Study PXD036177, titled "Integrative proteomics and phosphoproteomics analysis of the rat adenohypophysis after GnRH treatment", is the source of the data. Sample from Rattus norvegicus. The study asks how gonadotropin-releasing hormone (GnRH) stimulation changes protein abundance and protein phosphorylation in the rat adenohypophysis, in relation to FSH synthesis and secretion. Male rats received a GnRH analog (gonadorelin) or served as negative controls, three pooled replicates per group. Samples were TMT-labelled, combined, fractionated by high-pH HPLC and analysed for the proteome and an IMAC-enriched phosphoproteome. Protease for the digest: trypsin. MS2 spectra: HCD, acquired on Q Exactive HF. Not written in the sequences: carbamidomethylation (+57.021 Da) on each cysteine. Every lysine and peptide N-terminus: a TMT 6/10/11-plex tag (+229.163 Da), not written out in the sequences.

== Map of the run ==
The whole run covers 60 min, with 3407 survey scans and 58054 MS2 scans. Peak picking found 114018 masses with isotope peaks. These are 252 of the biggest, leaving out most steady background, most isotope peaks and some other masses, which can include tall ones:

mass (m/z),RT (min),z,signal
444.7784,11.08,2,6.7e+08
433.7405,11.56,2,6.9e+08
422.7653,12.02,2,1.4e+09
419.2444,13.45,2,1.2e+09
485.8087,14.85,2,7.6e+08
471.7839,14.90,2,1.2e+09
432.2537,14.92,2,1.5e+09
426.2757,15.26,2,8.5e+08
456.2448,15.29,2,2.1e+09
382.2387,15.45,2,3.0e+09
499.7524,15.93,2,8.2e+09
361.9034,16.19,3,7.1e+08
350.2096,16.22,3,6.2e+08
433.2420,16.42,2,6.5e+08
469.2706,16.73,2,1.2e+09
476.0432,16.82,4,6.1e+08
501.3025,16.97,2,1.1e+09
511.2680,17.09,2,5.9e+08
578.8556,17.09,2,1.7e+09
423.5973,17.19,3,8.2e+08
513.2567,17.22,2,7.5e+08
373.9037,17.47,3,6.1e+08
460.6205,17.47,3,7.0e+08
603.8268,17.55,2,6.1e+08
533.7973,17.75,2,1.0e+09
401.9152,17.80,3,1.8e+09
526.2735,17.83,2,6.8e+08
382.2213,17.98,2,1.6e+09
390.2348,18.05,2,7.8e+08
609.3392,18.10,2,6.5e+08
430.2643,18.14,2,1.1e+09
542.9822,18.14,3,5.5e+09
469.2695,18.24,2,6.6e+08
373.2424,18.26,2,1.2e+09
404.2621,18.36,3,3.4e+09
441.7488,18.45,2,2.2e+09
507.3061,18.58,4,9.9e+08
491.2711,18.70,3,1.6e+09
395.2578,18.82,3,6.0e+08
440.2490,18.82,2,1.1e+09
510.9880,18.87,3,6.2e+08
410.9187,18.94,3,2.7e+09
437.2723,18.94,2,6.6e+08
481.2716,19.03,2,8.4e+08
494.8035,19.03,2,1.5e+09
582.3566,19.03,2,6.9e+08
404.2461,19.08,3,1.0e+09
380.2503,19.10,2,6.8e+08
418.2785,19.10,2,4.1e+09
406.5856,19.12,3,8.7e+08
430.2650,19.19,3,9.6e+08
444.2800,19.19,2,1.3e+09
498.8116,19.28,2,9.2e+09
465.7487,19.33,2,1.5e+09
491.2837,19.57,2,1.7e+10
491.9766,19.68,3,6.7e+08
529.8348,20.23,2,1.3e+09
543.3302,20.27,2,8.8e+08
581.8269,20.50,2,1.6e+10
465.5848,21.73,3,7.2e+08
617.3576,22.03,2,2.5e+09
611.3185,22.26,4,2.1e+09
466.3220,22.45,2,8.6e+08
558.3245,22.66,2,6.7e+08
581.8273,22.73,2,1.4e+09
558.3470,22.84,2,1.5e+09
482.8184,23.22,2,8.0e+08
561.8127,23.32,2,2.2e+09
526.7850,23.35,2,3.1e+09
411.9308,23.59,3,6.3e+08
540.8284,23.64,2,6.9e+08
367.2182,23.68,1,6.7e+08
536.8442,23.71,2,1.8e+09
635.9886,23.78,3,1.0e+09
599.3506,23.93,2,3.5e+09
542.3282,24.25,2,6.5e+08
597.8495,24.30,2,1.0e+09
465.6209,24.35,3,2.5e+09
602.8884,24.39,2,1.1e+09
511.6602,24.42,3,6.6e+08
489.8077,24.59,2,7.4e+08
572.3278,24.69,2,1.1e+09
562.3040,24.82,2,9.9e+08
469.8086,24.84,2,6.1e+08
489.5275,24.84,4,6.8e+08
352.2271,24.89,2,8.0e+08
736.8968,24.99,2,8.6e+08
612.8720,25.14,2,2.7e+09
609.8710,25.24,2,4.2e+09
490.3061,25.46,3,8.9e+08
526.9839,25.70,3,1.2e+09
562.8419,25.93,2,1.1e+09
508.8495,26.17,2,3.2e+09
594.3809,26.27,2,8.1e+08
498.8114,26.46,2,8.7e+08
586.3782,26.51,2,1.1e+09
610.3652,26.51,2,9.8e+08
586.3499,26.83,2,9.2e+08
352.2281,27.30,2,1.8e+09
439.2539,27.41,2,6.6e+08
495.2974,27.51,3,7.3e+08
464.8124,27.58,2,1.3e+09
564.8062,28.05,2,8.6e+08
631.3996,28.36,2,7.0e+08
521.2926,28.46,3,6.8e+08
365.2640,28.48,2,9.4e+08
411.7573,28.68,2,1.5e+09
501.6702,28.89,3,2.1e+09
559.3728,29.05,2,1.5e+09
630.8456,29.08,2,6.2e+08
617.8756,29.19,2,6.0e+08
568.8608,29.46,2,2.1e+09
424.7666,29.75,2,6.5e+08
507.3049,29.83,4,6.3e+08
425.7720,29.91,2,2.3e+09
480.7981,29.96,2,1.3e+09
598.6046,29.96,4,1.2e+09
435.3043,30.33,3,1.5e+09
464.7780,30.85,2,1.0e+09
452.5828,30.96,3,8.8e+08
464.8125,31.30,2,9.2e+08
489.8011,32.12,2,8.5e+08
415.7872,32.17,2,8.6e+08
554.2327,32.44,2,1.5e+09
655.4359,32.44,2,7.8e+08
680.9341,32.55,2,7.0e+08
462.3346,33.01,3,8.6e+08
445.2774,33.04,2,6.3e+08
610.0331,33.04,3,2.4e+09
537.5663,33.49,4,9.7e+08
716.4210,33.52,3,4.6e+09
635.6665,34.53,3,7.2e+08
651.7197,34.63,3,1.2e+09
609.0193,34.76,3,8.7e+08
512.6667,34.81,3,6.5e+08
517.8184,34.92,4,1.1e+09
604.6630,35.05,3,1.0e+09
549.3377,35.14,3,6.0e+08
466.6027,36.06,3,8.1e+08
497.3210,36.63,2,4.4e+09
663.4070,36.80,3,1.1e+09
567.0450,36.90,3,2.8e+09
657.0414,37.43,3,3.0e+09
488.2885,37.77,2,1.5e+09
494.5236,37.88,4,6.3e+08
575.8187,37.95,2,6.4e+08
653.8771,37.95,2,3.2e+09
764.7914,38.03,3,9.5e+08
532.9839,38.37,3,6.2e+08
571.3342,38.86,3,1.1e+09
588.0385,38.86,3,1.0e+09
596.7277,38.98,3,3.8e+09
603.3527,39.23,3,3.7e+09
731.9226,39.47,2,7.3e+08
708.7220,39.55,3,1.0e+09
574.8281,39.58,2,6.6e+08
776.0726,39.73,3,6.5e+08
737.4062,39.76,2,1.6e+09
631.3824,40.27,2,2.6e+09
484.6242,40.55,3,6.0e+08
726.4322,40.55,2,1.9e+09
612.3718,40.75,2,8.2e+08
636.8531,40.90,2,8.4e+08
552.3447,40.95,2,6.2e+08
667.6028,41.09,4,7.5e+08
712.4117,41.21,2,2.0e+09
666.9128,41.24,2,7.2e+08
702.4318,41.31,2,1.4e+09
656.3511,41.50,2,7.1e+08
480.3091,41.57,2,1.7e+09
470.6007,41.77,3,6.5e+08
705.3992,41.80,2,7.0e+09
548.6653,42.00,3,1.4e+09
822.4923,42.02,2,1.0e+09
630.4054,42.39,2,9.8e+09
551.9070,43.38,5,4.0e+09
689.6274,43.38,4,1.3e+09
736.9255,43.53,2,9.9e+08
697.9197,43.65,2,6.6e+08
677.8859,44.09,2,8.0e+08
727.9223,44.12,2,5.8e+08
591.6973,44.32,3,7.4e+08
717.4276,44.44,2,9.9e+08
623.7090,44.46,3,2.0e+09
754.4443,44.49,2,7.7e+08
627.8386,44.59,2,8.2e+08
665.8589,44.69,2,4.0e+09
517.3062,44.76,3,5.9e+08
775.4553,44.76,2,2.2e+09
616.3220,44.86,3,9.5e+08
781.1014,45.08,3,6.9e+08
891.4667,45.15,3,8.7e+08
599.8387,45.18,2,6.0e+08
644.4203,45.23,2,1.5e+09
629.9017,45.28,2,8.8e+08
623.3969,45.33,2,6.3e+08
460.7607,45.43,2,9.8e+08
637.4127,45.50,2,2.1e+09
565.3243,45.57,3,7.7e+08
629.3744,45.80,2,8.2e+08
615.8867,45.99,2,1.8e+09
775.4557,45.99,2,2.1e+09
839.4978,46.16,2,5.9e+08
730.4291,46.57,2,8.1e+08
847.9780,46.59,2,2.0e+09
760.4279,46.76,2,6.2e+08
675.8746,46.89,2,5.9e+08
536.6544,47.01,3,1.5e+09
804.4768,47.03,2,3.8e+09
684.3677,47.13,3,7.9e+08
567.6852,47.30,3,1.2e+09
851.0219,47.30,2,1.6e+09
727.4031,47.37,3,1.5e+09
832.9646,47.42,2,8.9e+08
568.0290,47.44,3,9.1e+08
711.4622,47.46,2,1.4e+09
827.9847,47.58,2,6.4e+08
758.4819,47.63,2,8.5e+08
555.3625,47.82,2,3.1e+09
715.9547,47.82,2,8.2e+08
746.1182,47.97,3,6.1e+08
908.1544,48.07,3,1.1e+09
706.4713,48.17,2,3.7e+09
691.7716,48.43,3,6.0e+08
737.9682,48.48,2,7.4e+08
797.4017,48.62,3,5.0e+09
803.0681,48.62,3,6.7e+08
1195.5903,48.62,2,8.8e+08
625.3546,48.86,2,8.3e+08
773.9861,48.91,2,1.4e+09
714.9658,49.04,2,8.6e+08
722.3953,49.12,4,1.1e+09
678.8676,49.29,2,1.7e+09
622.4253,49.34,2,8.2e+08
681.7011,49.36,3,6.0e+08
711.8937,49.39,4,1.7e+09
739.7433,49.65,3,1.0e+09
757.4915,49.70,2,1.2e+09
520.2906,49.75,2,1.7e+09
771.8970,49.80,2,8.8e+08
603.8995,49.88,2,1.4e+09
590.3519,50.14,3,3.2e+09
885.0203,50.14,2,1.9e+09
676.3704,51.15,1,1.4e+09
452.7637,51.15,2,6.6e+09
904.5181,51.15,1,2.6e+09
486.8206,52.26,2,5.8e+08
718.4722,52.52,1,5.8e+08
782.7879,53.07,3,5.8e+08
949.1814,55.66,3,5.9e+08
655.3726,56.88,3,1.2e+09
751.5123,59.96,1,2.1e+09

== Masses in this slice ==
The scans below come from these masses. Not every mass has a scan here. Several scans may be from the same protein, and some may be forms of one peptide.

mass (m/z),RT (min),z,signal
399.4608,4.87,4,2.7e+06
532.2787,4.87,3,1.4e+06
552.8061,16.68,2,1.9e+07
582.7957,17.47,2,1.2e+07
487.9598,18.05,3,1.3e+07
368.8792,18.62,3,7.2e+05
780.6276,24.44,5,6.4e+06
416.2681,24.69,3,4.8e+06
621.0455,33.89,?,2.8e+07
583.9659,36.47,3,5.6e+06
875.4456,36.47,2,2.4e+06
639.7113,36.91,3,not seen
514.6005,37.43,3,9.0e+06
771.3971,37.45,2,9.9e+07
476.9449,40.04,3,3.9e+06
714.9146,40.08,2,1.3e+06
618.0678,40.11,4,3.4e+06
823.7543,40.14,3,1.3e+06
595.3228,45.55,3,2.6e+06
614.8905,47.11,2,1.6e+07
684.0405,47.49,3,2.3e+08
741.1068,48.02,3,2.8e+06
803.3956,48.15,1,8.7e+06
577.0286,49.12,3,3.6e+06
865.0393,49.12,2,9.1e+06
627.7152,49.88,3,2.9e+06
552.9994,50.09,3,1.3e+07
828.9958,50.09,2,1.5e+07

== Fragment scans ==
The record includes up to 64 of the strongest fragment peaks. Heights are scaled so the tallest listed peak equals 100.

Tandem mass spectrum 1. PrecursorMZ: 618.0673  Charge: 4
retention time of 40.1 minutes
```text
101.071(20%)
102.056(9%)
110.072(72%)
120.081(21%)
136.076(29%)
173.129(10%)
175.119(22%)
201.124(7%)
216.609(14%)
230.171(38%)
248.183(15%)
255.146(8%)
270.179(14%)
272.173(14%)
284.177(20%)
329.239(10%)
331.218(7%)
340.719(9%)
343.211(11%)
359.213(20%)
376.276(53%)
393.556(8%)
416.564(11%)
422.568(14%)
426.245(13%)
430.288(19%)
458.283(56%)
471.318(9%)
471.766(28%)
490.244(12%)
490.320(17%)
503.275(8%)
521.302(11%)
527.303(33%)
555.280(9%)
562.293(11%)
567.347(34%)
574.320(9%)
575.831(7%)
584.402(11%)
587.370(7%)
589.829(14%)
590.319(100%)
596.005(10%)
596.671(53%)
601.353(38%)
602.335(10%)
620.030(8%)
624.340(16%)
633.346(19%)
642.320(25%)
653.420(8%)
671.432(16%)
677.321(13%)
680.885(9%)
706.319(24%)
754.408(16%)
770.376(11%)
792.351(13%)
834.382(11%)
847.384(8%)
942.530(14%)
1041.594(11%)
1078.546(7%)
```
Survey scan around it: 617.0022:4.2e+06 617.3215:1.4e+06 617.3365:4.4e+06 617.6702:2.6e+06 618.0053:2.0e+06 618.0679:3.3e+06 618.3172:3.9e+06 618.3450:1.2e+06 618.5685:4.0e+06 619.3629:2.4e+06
Top candidate: VTHLFDVHSLEQQSEM[+15.9949]APR [almost certain, 99%]
Source protein: Ubiquitin carboxyl-terminal hydrolase 30 (Usp30, D3ZPG5)
Fragment matches:
101.071,imm(Q)
102.056,imm(E)
110.072,imm(H)
120.081,imm(F)
175.119,y1
230.171,cleaved tag
255.146,y2-NH3
272.173,y2
284.177,b3^2
329.239,b1
340.719,b4^2
343.211,y3
393.556,b8^3
422.568,b9^3
426.245,y4-CH4SO
430.288,b2
471.766,b6^2
490.244,y4
503.275,b11^3
521.302,b7^2
567.347,b3
589.829,b8^2
624.340,b9-H2O^2
633.346,b9^2
642.320,y6-CH4SO
680.885,b10-H2O^2
706.319,y6
754.408,b11^2
770.376,y7-CH4SO
834.382,y7
942.530,b6
1041.594,b7

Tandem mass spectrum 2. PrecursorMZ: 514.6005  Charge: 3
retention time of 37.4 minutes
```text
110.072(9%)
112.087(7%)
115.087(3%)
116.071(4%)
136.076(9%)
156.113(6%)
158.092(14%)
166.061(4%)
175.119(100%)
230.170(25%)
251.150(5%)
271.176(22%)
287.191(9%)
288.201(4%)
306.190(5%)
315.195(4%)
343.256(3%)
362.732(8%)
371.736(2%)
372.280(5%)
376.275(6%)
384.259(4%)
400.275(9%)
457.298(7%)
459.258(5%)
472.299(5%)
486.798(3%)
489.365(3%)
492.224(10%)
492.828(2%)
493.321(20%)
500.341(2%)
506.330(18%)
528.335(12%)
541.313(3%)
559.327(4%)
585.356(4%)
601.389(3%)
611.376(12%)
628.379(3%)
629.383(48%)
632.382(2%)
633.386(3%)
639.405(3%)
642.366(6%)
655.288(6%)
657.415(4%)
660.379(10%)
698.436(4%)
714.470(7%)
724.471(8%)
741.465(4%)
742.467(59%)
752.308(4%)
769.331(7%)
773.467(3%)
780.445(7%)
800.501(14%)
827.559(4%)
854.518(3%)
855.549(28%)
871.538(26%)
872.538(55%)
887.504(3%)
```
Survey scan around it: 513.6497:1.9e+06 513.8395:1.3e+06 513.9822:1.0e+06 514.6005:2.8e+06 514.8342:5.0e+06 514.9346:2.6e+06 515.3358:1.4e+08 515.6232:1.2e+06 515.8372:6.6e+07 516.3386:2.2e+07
Top candidate: LESTLNYGMER [almost certain, 99%]
Source protein: Coatomer subunit beta' (Copb2, O35142)
Fragment matches:
112.087,imm(R-NH3)
136.076,imm(Y)
158.092,y1-NH3
175.119,y1
230.170,cleaved tag
343.256,b1
472.299,b2
492.224,y4
541.313,b3-H2O
559.327,b3
632.382,a4
642.366,b4-H2O
655.288,y5
660.379,b4
752.308,y6-NH3
769.331,y6
773.467,b5
887.504,b6

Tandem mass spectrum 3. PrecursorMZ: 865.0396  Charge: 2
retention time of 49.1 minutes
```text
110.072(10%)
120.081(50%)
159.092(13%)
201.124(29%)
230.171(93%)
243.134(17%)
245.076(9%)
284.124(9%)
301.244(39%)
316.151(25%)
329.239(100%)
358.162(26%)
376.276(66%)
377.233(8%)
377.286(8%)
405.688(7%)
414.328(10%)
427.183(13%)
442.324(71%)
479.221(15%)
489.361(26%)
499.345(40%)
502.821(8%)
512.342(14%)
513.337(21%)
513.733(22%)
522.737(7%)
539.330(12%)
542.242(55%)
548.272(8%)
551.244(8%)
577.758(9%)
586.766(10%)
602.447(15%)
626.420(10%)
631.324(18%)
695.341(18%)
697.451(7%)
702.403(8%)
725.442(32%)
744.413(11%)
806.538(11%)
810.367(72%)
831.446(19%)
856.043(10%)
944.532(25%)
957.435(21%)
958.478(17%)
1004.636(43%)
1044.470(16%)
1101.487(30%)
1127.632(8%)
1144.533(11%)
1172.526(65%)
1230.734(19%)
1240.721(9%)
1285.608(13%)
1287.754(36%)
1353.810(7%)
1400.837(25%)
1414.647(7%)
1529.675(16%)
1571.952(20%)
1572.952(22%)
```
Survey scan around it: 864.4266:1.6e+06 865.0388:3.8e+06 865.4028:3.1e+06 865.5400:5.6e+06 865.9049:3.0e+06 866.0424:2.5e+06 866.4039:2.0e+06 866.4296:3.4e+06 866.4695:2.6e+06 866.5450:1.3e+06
Top candidate: VIGPEPTGFLLK [almost certain, 99%]
Source protein: Palmitoyltransferase (Zdhhc13, Q2TGJ6)
Fragment matches:
120.081,imm(F)
230.171,cleaved tag
284.124,internal GPE
301.244,a1
329.239,b1
376.276,y1
414.328,a2
442.324,b2
489.361,y2
499.345,b3
502.821,y7^2
602.447,y3
697.451,a5
725.442,b5
806.538,y5
1004.636,y7
1127.632,b9
1230.734,y9
1240.721,b10
1287.754,y10
1353.810,b11
1400.837,y11

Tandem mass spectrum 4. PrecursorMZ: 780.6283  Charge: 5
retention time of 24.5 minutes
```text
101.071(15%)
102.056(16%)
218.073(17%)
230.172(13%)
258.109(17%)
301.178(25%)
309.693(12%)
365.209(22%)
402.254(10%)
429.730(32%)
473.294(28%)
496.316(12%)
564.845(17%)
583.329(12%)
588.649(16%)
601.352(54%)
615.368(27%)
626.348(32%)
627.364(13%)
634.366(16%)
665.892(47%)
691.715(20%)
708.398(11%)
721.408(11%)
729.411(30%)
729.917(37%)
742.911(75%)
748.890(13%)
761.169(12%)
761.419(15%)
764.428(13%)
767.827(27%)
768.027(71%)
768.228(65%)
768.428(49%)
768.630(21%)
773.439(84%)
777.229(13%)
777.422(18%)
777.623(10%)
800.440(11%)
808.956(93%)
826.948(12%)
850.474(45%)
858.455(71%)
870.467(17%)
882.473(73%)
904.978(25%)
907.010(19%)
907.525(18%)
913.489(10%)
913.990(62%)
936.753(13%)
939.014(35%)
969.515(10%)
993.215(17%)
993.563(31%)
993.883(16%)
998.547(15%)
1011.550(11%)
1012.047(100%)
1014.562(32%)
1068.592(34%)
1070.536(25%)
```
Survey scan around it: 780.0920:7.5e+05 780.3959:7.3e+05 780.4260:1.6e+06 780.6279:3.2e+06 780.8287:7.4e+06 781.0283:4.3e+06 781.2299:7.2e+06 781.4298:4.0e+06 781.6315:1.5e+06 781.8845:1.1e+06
Top candidate: ATAQQEPDGKPASSPVIM[+15.9949]ASQTTHKEEK [almost certain, 99%]
Source protein: Coatomer subunit beta' (Copb2, O35142)
Fragment matches:
101.071,imm(Q)
102.056,imm(E)
230.172,cleaved tag
258.109,internal QE
402.254,b2
473.294,b3
496.316,y4^2
564.845,y5^2
588.649,y11^3
601.352,b4
615.368,y6^2
626.348,y12^3
627.364,internal PDGK
634.366,y3
665.892,y7^2
691.715,y14^3
721.408,y8-NH3^2
729.411,b5
729.917,y8^2
742.911,b10^2
764.428,y9-H2O^2
767.827,parent-CH4SO^5
768.027,parent-CH4SO^5 13C
768.228,parent-CH4SO^5 13C2
768.428,parent-CH4SO^5 13C3
773.439,y9^2
777.229,parent-NH3^5
800.440,y10-NH3^2
808.956,y10^2
826.948,b12^2
850.474,y11-CH4SO^2
858.455,b6
870.467,b13^2
882.473,y11^2
904.978,b14-H2O^2
913.990,b14^2
939.014,y12^2
1012.047,b16^2
1014.562,y22^3
1068.592,b17^2
1070.536,b8

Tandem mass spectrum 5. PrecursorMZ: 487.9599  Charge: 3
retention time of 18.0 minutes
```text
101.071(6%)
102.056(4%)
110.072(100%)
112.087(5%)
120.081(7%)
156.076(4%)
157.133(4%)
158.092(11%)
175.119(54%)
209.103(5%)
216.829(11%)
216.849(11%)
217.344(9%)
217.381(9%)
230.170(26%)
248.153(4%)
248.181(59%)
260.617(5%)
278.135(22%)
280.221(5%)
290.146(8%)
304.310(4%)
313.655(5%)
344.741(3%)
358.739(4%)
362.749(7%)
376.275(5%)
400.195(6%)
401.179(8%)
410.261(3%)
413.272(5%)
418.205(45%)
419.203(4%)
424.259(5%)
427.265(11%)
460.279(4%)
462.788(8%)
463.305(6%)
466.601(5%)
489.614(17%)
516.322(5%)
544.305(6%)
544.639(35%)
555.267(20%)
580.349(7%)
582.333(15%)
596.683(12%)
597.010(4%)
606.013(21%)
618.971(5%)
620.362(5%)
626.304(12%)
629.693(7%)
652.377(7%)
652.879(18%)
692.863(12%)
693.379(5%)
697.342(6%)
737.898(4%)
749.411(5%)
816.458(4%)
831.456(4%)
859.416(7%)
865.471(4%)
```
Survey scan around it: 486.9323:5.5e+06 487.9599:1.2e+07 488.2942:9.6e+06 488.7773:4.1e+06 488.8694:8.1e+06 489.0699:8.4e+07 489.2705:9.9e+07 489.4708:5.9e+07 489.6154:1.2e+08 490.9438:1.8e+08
Top candidate: KEMIAQQR [highly likely, 90%]
Source protein: Survival of motor neuron-related-splicing factor 30 (Smndc1, Q4QQU6)
Fragment matches:
101.071,imm(Q)
102.056,imm(E)
112.087,imm(R-NH3)
158.092,y1-NH3
175.119,y1
230.170,cleaved tag
358.739,b2^2
424.259,b3^2
516.322,b5^2
580.349,b6^2

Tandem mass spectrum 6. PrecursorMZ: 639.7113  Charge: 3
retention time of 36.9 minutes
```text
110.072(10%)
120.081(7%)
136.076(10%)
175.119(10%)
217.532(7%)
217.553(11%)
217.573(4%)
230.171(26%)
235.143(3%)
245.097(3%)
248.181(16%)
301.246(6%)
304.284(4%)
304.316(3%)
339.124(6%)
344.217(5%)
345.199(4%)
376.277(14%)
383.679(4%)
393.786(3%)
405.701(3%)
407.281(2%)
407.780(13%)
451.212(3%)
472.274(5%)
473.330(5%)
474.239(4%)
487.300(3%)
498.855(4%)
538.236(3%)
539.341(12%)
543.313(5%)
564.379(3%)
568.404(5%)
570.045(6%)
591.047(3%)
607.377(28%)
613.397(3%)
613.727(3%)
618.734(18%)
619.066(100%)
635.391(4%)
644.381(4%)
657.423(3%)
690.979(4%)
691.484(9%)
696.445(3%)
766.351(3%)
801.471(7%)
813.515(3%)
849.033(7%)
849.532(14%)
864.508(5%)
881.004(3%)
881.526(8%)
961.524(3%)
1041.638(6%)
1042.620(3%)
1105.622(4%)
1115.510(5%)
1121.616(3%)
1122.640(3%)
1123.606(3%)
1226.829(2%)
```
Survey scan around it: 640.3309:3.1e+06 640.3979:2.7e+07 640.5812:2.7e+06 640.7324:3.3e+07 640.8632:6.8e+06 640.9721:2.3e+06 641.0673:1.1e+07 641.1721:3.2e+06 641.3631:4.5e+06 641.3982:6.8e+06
Top candidate: no reliable match

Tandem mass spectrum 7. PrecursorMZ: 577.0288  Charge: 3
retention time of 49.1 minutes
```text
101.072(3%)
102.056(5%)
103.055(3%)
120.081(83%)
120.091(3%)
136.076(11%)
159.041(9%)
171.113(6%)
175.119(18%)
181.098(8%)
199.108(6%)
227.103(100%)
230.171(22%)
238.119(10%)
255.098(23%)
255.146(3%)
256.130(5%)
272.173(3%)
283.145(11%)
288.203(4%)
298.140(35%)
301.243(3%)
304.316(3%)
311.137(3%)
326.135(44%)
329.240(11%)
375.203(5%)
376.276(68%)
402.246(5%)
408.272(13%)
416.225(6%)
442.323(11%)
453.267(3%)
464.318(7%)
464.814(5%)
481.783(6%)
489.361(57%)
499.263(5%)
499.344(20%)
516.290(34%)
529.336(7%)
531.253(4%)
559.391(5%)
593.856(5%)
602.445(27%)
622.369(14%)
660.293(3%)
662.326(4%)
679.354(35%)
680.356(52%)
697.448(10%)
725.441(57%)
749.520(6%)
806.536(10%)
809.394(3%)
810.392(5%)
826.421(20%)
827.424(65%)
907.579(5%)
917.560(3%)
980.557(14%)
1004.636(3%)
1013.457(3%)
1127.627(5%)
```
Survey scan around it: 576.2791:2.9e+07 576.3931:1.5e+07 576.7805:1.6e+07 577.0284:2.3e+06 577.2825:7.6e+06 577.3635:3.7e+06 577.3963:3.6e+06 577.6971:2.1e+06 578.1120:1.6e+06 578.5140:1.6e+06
The same neutral mass as scan 3, in a different charge state and at about the same time. Recurring here: scan 3's b3, b5, b9, y1, y2, y3, y5 and y7.
Top candidate: VIGPEPTGFLLK [almost certain, 99%]
Source protein: Palmitoyltransferase (Zdhhc13, Q2TGJ6)
Fragment matches:
102.056,imm(E)
120.081,imm(F)
230.171,cleaved tag
238.119,internal PTG-H2O
256.130,internal PTG
301.243,a1
329.240,b1
376.276,y1
442.323,b2
489.361,y2
499.344,b3
602.445,y3
697.448,a5
725.441,b5
749.520,y4
806.536,y5
907.579,y6
980.557,b8
1004.636,y7
1127.627,b9

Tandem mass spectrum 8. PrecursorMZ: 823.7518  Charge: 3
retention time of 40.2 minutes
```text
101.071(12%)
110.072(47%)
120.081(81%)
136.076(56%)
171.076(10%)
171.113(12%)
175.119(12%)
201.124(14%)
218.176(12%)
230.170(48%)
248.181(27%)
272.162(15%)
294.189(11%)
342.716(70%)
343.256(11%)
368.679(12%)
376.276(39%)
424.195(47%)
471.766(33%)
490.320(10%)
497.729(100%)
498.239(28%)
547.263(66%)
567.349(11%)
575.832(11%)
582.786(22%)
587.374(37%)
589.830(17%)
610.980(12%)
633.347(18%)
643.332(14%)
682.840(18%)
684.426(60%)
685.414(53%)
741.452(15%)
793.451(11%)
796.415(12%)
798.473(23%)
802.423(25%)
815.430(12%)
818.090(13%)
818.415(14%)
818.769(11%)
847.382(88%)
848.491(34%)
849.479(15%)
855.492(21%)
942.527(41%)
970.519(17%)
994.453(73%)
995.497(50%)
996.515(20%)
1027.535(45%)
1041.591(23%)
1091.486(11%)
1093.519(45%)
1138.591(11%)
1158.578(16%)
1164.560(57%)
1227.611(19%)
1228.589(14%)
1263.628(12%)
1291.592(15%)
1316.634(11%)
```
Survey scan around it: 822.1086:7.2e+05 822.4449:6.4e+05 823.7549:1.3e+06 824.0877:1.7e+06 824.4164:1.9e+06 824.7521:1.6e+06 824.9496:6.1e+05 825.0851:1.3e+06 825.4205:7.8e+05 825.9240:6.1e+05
Same neutral mass as scan 1, at another charge and at about the same time. The peaks in common include scan 1's b3, b6, b6^2, b7, b8^2, b9^2 and y1.
Top candidate: VTHLFDVHSLEQQSEM[+15.9949]APR [highly likely, 90%]
Source protein: Ubiquitin carboxyl-terminal hydrolase 30 (Usp30, D3ZPG5)
Fragment matches:
101.071,imm(Q)
110.072,imm(H)
120.081,imm(F)
175.119,y1
230.170,cleaved tag
471.766,b6^2
567.349,b3
589.830,b8^2
633.347,b9^2
802.423,parent-CH4SO^3
942.527,b6
1041.591,b7
1091.486,y9
1291.592,y11

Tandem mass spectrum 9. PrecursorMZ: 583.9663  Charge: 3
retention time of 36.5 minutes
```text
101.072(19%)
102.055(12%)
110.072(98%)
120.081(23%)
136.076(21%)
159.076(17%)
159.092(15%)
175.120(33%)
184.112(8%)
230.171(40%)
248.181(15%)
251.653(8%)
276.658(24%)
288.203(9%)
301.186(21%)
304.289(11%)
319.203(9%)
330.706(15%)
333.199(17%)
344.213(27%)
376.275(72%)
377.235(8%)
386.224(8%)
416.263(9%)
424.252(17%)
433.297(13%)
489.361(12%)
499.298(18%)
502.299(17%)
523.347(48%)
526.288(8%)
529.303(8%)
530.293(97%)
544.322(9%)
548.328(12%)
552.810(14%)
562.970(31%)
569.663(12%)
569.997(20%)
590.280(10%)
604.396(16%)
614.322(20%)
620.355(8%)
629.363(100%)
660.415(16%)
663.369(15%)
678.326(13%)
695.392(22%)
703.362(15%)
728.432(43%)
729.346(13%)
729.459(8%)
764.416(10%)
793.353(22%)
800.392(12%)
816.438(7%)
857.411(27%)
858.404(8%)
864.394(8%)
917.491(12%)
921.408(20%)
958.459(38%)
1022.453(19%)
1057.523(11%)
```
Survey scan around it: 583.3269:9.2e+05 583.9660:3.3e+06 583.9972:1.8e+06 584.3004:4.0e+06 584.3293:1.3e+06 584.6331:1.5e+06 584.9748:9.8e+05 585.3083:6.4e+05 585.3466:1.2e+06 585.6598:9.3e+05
Top candidate: NWVVTGADDM[+15.9949]QIR [almost certain, 99%]
Source protein: Coatomer subunit beta' (Copb2, O35142)
Fragment matches:
101.072,imm(Q)
159.092,imm(W)
175.120,y1
230.171,cleaved tag
288.203,y2
344.213,b1
416.263,y3
499.298,y4-CH4SO
502.299,a2
530.293,b2
629.363,b3
678.326,y5
728.432,b4
793.353,y6
800.392,y7-CH4SO
857.411,y8-CH4SO
864.394,y7
921.408,y8
958.459,y9-CH4SO
1022.453,y9
1057.523,y10-CH4SO

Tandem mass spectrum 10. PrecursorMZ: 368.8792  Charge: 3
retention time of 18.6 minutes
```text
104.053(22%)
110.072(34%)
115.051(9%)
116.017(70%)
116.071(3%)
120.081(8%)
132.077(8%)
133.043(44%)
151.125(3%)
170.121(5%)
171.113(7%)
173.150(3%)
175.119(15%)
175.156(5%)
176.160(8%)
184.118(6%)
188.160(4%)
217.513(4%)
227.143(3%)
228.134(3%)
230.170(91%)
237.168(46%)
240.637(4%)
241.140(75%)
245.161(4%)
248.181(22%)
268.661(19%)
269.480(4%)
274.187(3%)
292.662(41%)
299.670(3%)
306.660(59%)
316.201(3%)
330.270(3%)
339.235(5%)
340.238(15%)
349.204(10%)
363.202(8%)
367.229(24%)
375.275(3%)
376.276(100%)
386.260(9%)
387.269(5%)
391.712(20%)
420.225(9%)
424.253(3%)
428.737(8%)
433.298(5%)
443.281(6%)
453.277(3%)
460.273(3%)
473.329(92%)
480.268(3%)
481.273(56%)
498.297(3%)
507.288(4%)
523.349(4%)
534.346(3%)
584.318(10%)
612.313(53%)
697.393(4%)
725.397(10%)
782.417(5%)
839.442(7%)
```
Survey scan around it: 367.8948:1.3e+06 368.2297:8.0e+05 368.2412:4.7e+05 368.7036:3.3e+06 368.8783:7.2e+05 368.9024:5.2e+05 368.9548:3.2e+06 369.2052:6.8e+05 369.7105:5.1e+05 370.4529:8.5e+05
Top candidate: HGM[+15.9949]FLVR [highly likely, 90%]
Source protein: Crk-like protein (Crkl, Q5U2U2)
Fragment matches:
104.053,imm(M)
110.072,imm(H)
120.081,imm(F)
175.119,y1
184.118,b1^2
230.170,cleaved tag
274.187,y2
339.235,a1
363.202,parent-NH3^3
367.229,b1
387.269,y3
424.253,b2
507.288,b3-CH4SO
534.346,y4
Apparently also in the isolation window: HNMLGGCPK, charge 4, m/z 368.70; its peaks: y1 376.276, y2 473.329, b2 481.273, b3 612.313, b4 725.397, b5 782.417, b6 839.442

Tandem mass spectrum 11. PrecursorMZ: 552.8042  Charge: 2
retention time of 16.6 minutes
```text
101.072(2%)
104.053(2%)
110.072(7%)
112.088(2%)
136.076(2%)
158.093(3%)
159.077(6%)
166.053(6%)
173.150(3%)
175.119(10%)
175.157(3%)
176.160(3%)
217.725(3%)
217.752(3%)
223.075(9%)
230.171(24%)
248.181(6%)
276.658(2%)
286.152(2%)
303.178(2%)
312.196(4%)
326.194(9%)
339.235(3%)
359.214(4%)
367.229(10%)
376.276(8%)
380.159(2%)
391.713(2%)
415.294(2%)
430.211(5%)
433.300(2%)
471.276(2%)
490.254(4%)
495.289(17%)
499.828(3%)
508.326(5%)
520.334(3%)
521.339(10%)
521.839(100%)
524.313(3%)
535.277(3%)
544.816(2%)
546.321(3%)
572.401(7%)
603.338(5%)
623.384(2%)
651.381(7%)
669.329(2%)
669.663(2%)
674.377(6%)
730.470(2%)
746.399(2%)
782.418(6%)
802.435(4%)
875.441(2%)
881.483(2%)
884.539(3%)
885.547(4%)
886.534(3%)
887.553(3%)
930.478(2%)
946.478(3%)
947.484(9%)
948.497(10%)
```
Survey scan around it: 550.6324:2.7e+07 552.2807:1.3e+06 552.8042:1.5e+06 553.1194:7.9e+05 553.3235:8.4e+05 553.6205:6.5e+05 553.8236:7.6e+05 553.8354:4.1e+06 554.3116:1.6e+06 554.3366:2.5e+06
Top candidate: EMIAQQR [highly likely, 90%]
Source protein: Survival of motor neuron-related-splicing factor 30 (Smndc1, Q4QQU6)
Fragment matches:
101.072,imm(Q)
104.053,imm(M)
112.088,imm(R-NH3)
158.093,y1-NH3
175.119,y1
230.171,cleaved tag
286.152,y2-NH3
303.178,y2
359.214,b1
490.254,b2
603.338,b3
674.377,b4
746.399,y6
802.435,b5

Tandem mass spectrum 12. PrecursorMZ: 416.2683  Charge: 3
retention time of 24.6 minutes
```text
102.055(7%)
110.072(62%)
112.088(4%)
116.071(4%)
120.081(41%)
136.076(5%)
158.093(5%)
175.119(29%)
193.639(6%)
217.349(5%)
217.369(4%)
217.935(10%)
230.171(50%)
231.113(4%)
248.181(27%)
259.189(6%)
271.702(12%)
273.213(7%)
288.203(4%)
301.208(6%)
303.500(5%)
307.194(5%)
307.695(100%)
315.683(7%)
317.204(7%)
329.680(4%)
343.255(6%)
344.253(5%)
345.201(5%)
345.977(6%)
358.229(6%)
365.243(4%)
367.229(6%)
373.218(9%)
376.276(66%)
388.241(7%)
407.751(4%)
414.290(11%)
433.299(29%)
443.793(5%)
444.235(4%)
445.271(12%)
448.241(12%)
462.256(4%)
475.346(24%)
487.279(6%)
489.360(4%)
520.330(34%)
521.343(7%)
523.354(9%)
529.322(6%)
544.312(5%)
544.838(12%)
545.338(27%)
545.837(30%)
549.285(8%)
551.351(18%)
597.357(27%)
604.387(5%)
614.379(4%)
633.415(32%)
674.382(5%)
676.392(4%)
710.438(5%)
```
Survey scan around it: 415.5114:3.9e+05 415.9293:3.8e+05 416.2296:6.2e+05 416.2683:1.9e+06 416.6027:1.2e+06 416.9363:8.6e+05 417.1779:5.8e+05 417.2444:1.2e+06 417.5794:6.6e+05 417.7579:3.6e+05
Top candidate: RLDISGK [almost certain, 98%]
Source protein: tRNA-dihydrouridine(47) synthase [NAD(P)(+)]-like (Dus3l, Q3KRC5)
Fragment matches:
112.088,imm(R-NH3)
193.639,b1^2
230.171,cleaved tag
307.695,b3^2
376.276,y1
407.751,b5^2
433.299,y2
520.330,y3
597.357,b3-NH3
614.379,b3
633.415,y4
710.438,b4-NH3

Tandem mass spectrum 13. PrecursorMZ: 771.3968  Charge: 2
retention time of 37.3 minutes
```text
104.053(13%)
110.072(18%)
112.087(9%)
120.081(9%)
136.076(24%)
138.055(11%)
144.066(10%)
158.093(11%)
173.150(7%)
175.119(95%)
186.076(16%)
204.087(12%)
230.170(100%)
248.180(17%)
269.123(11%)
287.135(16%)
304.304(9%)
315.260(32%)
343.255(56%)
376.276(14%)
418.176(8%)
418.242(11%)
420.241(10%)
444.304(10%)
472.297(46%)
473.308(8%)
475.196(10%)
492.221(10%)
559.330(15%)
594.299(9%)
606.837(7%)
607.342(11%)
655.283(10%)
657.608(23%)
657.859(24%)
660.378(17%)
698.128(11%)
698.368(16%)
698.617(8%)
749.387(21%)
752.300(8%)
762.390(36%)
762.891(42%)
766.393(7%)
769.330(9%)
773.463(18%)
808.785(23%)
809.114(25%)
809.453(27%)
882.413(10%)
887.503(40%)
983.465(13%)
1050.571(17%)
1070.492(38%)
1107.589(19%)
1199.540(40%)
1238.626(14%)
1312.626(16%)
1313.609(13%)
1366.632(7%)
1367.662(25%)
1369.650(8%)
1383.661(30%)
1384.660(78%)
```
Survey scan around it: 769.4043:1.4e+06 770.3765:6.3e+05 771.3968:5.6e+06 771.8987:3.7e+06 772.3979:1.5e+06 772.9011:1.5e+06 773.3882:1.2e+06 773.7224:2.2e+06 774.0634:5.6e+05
The same neutral mass as scan 2, in a different charge state and at about the same time. The peaks in common include scan 2's b3, b4, b5, b6, y1, y4, y5 and y6.
Top candidate: LESTLNYGMER [almost certain, 99%]
Source protein: Coatomer subunit beta' (Copb2, O35142)
Fragment matches:
104.053,imm(M)
112.087,imm(R-NH3)
136.076,imm(Y)
158.093,y1-NH3
175.119,y1
230.170,cleaved tag
287.135,y2-NH3
315.260,a1
343.255,b1
418.176,y3-NH3
444.304,a2
472.297,b2
475.196,y4-NH3
492.221,y4
559.330,b3
655.283,y5
660.378,b4
752.300,y6-NH3
762.390,parent-H2O^2
762.891,parent-NH3^2
769.330,y6
773.463,b5
882.413,y7
887.503,b6
983.465,y8
1050.571,b7
1070.492,y9
1107.589,b8
1199.540,y10
1238.626,b9
1367.662,b10

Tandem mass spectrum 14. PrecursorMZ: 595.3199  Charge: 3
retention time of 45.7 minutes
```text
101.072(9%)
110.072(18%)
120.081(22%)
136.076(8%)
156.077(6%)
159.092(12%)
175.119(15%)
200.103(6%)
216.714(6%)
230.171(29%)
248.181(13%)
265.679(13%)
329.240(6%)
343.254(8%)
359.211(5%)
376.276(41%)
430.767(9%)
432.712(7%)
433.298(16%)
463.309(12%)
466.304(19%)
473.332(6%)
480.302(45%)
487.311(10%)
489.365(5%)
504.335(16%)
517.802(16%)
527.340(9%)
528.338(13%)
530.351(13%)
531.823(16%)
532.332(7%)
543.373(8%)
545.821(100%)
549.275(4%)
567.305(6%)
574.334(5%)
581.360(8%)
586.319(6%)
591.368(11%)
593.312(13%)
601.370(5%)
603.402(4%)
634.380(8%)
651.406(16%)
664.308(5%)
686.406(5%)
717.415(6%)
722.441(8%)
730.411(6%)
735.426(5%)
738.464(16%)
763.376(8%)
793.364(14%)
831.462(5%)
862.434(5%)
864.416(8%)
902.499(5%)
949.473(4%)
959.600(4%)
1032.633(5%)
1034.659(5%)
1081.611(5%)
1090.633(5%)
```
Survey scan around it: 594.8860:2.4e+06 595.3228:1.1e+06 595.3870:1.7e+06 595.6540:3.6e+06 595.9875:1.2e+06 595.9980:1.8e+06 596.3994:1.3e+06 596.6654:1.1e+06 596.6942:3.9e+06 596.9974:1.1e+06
Top candidate: SLGFTM[+15.9949]ATEEAIIR [highly likely, 90%]
Source protein: Major vault protein (Mvp, A6I9J8)
Fragment matches:
120.081,imm(F)
175.119,y1
230.171,cleaved tag
487.311,b3
601.370,y5
634.380,b4
717.415,b5-H2O
730.411,y6
735.426,b5
831.462,y7
902.499,y8

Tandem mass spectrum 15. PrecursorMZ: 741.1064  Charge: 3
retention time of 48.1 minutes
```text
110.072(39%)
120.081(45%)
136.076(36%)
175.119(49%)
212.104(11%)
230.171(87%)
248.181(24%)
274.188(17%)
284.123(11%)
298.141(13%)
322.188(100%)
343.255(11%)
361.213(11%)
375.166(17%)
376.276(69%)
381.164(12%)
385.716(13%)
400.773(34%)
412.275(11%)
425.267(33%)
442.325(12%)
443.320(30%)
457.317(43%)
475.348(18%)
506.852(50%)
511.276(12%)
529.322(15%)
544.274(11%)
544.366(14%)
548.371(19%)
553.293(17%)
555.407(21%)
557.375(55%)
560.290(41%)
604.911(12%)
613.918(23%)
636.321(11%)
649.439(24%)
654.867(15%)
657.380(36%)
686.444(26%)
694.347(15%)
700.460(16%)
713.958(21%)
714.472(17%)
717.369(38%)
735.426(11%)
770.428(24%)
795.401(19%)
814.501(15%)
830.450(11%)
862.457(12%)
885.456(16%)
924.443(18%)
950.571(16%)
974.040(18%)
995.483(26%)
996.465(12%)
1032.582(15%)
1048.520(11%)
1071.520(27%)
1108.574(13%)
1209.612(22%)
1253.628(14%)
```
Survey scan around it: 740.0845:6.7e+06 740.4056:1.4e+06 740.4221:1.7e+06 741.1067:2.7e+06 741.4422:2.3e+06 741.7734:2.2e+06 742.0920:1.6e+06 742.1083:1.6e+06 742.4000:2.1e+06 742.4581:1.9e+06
Top candidate: KVNIVTLAETGSLDFR [almost certain, 99%]
Source protein: Palmitoyltransferase (Zdhhc13, Q2TGJ6)
Fragment matches:
120.081,imm(F)
175.119,y1
230.171,cleaved tag
322.188,y2
400.773,b3^2
457.317,b4^2
506.852,b5^2
548.371,b6-H2O^2
557.375,b6^2
604.911,b7-H2O^2
613.918,b7^2
649.439,b8^2
713.958,b9^2
735.426,parent-NH3^3
795.401,y7
924.443,y8
950.571,b14^2
995.483,y9
1108.574,y10
1209.612,y11

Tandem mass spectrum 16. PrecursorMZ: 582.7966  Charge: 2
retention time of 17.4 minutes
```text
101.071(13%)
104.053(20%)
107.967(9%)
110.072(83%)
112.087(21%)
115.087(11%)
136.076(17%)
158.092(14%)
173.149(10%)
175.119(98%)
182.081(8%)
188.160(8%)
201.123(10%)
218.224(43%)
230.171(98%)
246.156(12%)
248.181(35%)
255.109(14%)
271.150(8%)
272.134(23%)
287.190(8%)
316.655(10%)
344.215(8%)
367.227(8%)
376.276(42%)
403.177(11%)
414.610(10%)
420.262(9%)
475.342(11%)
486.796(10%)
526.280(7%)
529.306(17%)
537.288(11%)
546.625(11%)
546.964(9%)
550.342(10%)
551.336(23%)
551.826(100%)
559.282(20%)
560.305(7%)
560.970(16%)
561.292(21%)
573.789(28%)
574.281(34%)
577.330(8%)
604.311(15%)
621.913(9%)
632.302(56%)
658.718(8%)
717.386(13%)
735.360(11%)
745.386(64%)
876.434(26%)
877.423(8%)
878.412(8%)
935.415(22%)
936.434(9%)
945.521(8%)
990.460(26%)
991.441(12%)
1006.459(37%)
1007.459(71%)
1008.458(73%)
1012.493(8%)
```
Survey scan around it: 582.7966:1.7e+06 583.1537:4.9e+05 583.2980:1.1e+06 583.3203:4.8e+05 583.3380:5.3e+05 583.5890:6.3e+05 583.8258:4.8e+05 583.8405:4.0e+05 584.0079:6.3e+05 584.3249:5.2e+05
Top candidate: GGGCALMNR [almost certain, 98%]
Source protein: tRNA-dihydrouridine(47) synthase [NAD(P)(+)]-like (Dus3l, Q3KRC5)
Fragment matches:
104.053,imm(M)
112.087,imm(R-NH3)
158.092,y1-NH3
175.119,y1
230.171,cleaved tag
271.150,y2-H2O
272.134,y2-NH3
287.190,b1
344.215,b2
403.177,y3-NH3
573.789,parent-H2O^2
574.281,parent-NH3^2
604.311,a5
632.302,b5
745.386,b6
876.434,b7
878.412,y8
990.460,b8

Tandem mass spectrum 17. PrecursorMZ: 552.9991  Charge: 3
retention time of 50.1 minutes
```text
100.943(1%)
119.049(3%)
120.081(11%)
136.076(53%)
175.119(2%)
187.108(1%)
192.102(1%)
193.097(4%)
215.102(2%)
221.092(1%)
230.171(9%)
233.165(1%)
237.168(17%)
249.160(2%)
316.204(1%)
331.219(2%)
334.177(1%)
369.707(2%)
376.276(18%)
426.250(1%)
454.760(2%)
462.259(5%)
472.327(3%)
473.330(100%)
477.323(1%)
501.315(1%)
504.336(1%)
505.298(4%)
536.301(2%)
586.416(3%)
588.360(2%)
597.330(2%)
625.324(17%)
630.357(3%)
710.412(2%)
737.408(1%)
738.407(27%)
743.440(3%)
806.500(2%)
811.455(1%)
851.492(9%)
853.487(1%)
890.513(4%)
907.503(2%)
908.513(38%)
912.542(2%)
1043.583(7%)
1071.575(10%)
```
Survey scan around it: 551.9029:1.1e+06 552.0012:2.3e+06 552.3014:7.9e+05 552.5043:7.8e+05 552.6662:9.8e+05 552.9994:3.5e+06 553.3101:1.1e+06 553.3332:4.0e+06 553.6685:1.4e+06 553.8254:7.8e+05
Top candidate: TMYLLGYIPK [almost certain, 99%]
Source protein: Coatomer subunit beta' (Copb2, O35142)
Fragment matches:
136.076,imm(Y)
193.097,internal GY-CO
221.092,internal GY
230.171,cleaved tag
237.168,y2^2
331.219,b1
334.177,internal LGY
376.276,y1
462.259,b2
473.330,y2
586.416,y3
597.330,a3
625.324,b3
710.412,a4
738.407,b4
806.500,y5
851.492,b5
908.513,b6
1043.583,a7
1071.575,b7

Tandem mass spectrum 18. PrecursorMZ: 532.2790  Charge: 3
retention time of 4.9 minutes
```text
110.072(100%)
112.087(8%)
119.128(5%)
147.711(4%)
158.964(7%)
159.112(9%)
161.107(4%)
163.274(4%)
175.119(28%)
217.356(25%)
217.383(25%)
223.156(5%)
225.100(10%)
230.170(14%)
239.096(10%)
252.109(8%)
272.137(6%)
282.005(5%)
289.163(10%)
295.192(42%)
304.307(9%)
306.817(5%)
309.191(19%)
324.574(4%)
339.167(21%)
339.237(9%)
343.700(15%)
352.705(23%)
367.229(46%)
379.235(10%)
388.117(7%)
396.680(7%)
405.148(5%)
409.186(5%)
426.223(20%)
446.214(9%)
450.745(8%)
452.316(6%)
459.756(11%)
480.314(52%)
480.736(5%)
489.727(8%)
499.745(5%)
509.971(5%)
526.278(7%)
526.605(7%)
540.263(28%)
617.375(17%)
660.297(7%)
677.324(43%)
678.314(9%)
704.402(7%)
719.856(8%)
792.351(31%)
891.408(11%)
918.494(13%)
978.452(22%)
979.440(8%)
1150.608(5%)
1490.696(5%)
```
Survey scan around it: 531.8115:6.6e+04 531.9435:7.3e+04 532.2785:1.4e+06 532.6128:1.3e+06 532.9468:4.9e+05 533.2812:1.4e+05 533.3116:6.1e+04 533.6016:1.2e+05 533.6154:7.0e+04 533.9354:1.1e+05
Top candidate: HLHSVDHNHNR [almost certain, 99%]
Source protein: A-kinase anchor protein 8 (Akap8, Q63014)
Fragment matches:
110.072,imm(H)
112.087,imm(R-NH3)
175.119,y1
225.100,internal HS
230.170,cleaved tag
252.109,internal HN
272.137,y2-NH3
289.163,y2
309.191,b3^2
339.167,y5^2
339.237,a1
343.700,b4-H2O^2
352.705,b4^2
367.229,b1
396.680,y6^2
426.223,y3
446.214,y7^2
450.745,b6-H2O^2
452.316,a2
459.756,b6^2
480.314,b2
489.727,y8^2
526.278,parent-H2O^3
526.605,parent-NH3^3
540.263,y4
617.375,b3
660.297,y5-NH3
677.324,y5
704.402,b4
792.351,y6
891.408,y7
918.494,b6
978.452,y8

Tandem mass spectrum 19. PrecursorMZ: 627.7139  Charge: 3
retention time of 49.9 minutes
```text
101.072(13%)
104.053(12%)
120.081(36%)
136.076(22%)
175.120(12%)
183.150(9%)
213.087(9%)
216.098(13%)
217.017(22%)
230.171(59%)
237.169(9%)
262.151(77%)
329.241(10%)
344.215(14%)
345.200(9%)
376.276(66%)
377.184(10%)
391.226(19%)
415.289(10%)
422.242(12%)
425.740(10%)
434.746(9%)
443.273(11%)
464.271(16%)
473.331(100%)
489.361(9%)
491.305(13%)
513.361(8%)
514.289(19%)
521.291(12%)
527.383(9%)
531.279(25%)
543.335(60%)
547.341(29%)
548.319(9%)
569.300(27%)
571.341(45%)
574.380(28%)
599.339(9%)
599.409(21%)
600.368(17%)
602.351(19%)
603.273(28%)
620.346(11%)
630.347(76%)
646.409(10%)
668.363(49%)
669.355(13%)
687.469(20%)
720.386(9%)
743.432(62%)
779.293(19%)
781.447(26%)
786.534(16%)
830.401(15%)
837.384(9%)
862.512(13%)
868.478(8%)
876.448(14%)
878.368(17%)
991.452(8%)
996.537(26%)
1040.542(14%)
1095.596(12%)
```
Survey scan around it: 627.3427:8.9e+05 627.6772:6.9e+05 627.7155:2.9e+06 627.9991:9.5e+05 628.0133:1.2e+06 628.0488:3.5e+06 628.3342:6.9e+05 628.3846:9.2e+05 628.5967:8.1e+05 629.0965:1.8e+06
Top candidate: GSFFISQVVLTPK [almost certain, 99%]
Source protein: Phosphatidylinositol-specific phospholipase C, X domain containing 3 (Plcxd3, D4A1H2)
Fragment matches:
101.072,imm(Q)
120.081,imm(F)
230.171,cleaved tag
237.169,y2^2
376.276,y1
473.331,y2
521.291,b3
574.380,y3
668.363,b4
687.469,y4
781.447,b5
786.534,y5
868.478,b6
996.537,b7

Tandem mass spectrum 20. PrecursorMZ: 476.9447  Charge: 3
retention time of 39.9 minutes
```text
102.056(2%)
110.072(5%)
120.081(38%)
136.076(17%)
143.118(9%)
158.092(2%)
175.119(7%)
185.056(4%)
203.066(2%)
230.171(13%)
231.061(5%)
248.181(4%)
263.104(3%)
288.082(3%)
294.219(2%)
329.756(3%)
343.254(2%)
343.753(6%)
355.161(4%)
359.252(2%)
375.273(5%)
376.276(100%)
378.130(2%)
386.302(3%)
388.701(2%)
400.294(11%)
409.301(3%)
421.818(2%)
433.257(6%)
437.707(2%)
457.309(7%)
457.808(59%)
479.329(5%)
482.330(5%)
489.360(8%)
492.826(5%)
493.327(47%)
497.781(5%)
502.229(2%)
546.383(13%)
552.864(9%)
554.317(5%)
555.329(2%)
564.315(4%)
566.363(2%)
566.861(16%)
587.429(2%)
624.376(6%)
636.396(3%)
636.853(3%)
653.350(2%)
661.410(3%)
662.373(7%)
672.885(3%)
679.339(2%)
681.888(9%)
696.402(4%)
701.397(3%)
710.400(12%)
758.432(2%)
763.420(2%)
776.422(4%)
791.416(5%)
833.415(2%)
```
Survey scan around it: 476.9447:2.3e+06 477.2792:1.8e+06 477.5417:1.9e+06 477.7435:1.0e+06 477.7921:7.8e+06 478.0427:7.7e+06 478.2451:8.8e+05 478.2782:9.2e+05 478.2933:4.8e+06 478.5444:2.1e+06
Top candidate: RLPGPDELFR [highly likely, 90%]
Source protein: Similar to human chromosome 1 open reading frame 52 (C2h1orf52, A0A8I6AL75)
Fragment matches:
102.056,imm(E)
120.081,imm(F)
158.092,y1-NH3
175.119,y1
230.171,cleaved tag
388.701,y6^2
433.257,b6^2
482.330,b2-NH3
497.781,b7^2
554.317,b8^2
564.315,y4
679.339,y5
833.415,y7

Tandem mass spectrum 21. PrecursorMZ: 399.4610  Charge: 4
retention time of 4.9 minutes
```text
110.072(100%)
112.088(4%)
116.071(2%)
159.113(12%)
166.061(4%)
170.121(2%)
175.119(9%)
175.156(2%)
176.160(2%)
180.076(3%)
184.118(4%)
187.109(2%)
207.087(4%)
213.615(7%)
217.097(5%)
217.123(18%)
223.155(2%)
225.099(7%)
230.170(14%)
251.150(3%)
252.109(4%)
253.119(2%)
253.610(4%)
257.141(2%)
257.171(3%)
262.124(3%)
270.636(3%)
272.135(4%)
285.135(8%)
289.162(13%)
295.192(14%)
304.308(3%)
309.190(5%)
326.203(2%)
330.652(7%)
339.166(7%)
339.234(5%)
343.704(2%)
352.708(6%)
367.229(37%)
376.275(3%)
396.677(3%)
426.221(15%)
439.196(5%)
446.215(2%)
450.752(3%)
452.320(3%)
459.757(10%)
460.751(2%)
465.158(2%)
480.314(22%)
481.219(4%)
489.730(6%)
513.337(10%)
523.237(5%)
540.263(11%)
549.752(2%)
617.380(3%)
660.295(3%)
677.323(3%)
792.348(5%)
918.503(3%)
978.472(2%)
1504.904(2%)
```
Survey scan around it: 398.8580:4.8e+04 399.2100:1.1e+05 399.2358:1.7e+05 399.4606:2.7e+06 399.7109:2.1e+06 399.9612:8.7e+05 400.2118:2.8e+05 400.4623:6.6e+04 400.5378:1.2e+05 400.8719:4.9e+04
The same neutral mass as scan 18, in a different charge state and at about the same time. The peaks in common include that scan's y3, y4, y5, y5^2, y6, y6^2, y7^2 and y8^2.
Top candidate: HLHSVDHNHNR [almost certain, 99%]
Source protein: A-kinase anchor protein 8 (Akap8, Q63014)
Fragment matches:
110.072,imm(H)
112.088,imm(R-NH3)
159.113,internal SV-CO
175.119,y1
184.118,b1^2
187.109,internal SV
207.087,internal HS-H2O
213.615,y3^2
223.155,internal LH-CO
225.099,internal HS
230.170,cleaved tag
251.150,internal LH
252.109,internal HN
262.124,y4-NH3^2
270.636,y4^2
272.135,y2-NH3
289.162,y2
309.190,b3^2
330.652,y5-NH3^2
339.166,y5^2
339.234,a1
343.704,b4-H2O^2
352.708,b4^2
367.229,b1
396.677,y6^2
426.221,y3
439.196,internal HSVD
446.215,y7^2
450.752,b6-H2O^2
452.320,a2
459.757,b6^2
480.314,b2
481.219,y8-NH3^2
489.730,y8^2
523.237,y4-NH3
540.263,y4
549.752,y9-NH3^2
617.380,b3
660.295,y5-NH3
677.323,y5
792.348,y6
918.503,b6

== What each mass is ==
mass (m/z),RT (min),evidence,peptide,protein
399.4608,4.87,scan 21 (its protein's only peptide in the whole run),HLHSVDHNHNR,Akap8 (rests on one peptide)
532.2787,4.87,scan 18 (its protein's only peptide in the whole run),HLHSVDHNHNR,Akap8 (rests on one peptide)
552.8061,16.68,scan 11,EMIAQQR,Smndc1
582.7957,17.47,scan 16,GGGCALMNR,Dus3l
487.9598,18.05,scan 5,KEMIAQQR,Smndc1
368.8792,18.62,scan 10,HGM[+15.9949]FLVR,Crkl
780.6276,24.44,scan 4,ATAQQEPDGKPASSPVIM[+15.9949]ASQTTHKEEK,Copb2
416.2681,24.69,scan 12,RLDISGK,Dus3l
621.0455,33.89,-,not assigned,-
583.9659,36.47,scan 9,NWVVTGADDM[+15.9949]QIR,Copb2
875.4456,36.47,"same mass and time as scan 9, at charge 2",NWVVTGADDM[+15.9949]QIR,Copb2
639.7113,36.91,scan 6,not assigned,-
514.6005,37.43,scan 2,LESTLNYGMER,Copb2
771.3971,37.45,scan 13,LESTLNYGMER,Copb2
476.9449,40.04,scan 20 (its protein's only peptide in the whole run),RLPGPDELFR,C2h1orf52 (rests on one peptide)
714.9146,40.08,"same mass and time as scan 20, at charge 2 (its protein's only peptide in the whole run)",RLPGPDELFR,C2h1orf52 (rests on one peptide)
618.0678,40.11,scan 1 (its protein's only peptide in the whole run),VTHLFDVHSLEQQSEM[+15.9949]APR,Usp30 (rests on one peptide)
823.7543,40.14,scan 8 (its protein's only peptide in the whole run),VTHLFDVHSLEQQSEM[+15.9949]APR,Usp30 (rests on one peptide)
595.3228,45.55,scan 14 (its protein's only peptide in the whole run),SLGFTM[+15.9949]ATEEAIIR,Mvp (rests on one peptide)
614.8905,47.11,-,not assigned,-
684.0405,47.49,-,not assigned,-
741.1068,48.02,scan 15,KVNIVTLAETGSLDFR,Zdhhc13
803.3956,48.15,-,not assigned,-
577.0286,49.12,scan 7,VIGPEPTGFLLK,Zdhhc13
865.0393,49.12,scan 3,VIGPEPTGFLLK,Zdhhc13
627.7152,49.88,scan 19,GSFFISQVVLTPK,Plcxd3
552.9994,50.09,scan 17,TMYLLGYIPK,Copb2
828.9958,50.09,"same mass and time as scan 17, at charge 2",TMYLLGYIPK,Copb2

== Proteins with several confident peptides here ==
- Scans 2, 4, 9, 13 and 17: 4 peptides of Coatomer subunit beta' (Copb2, O35142). These scans cover residues 70-82, 263-273, 560-569 and 847-874 of its 905 residues.
- Scans 3, 7 and 15: 2 peptides of Palmitoyltransferase (Zdhhc13, Q2TGJ6). These scans cover residues 193-204 and 410-425 of its 622 residues.
- Scans 5 and 11: 2 peptides of Survival of motor neuron-related-splicing factor 30 (Smndc1, Q4QQU6). These scans cover residues 143-150 of its 238 residues.
- Scans 12 and 16: 2 peptides of tRNA-dihydrouridine(47) synthase [NAD(P)(+)]-like (Dus3l, Q3KRC5). These scans cover residues 290-296 and 395-403 of its 640 residues.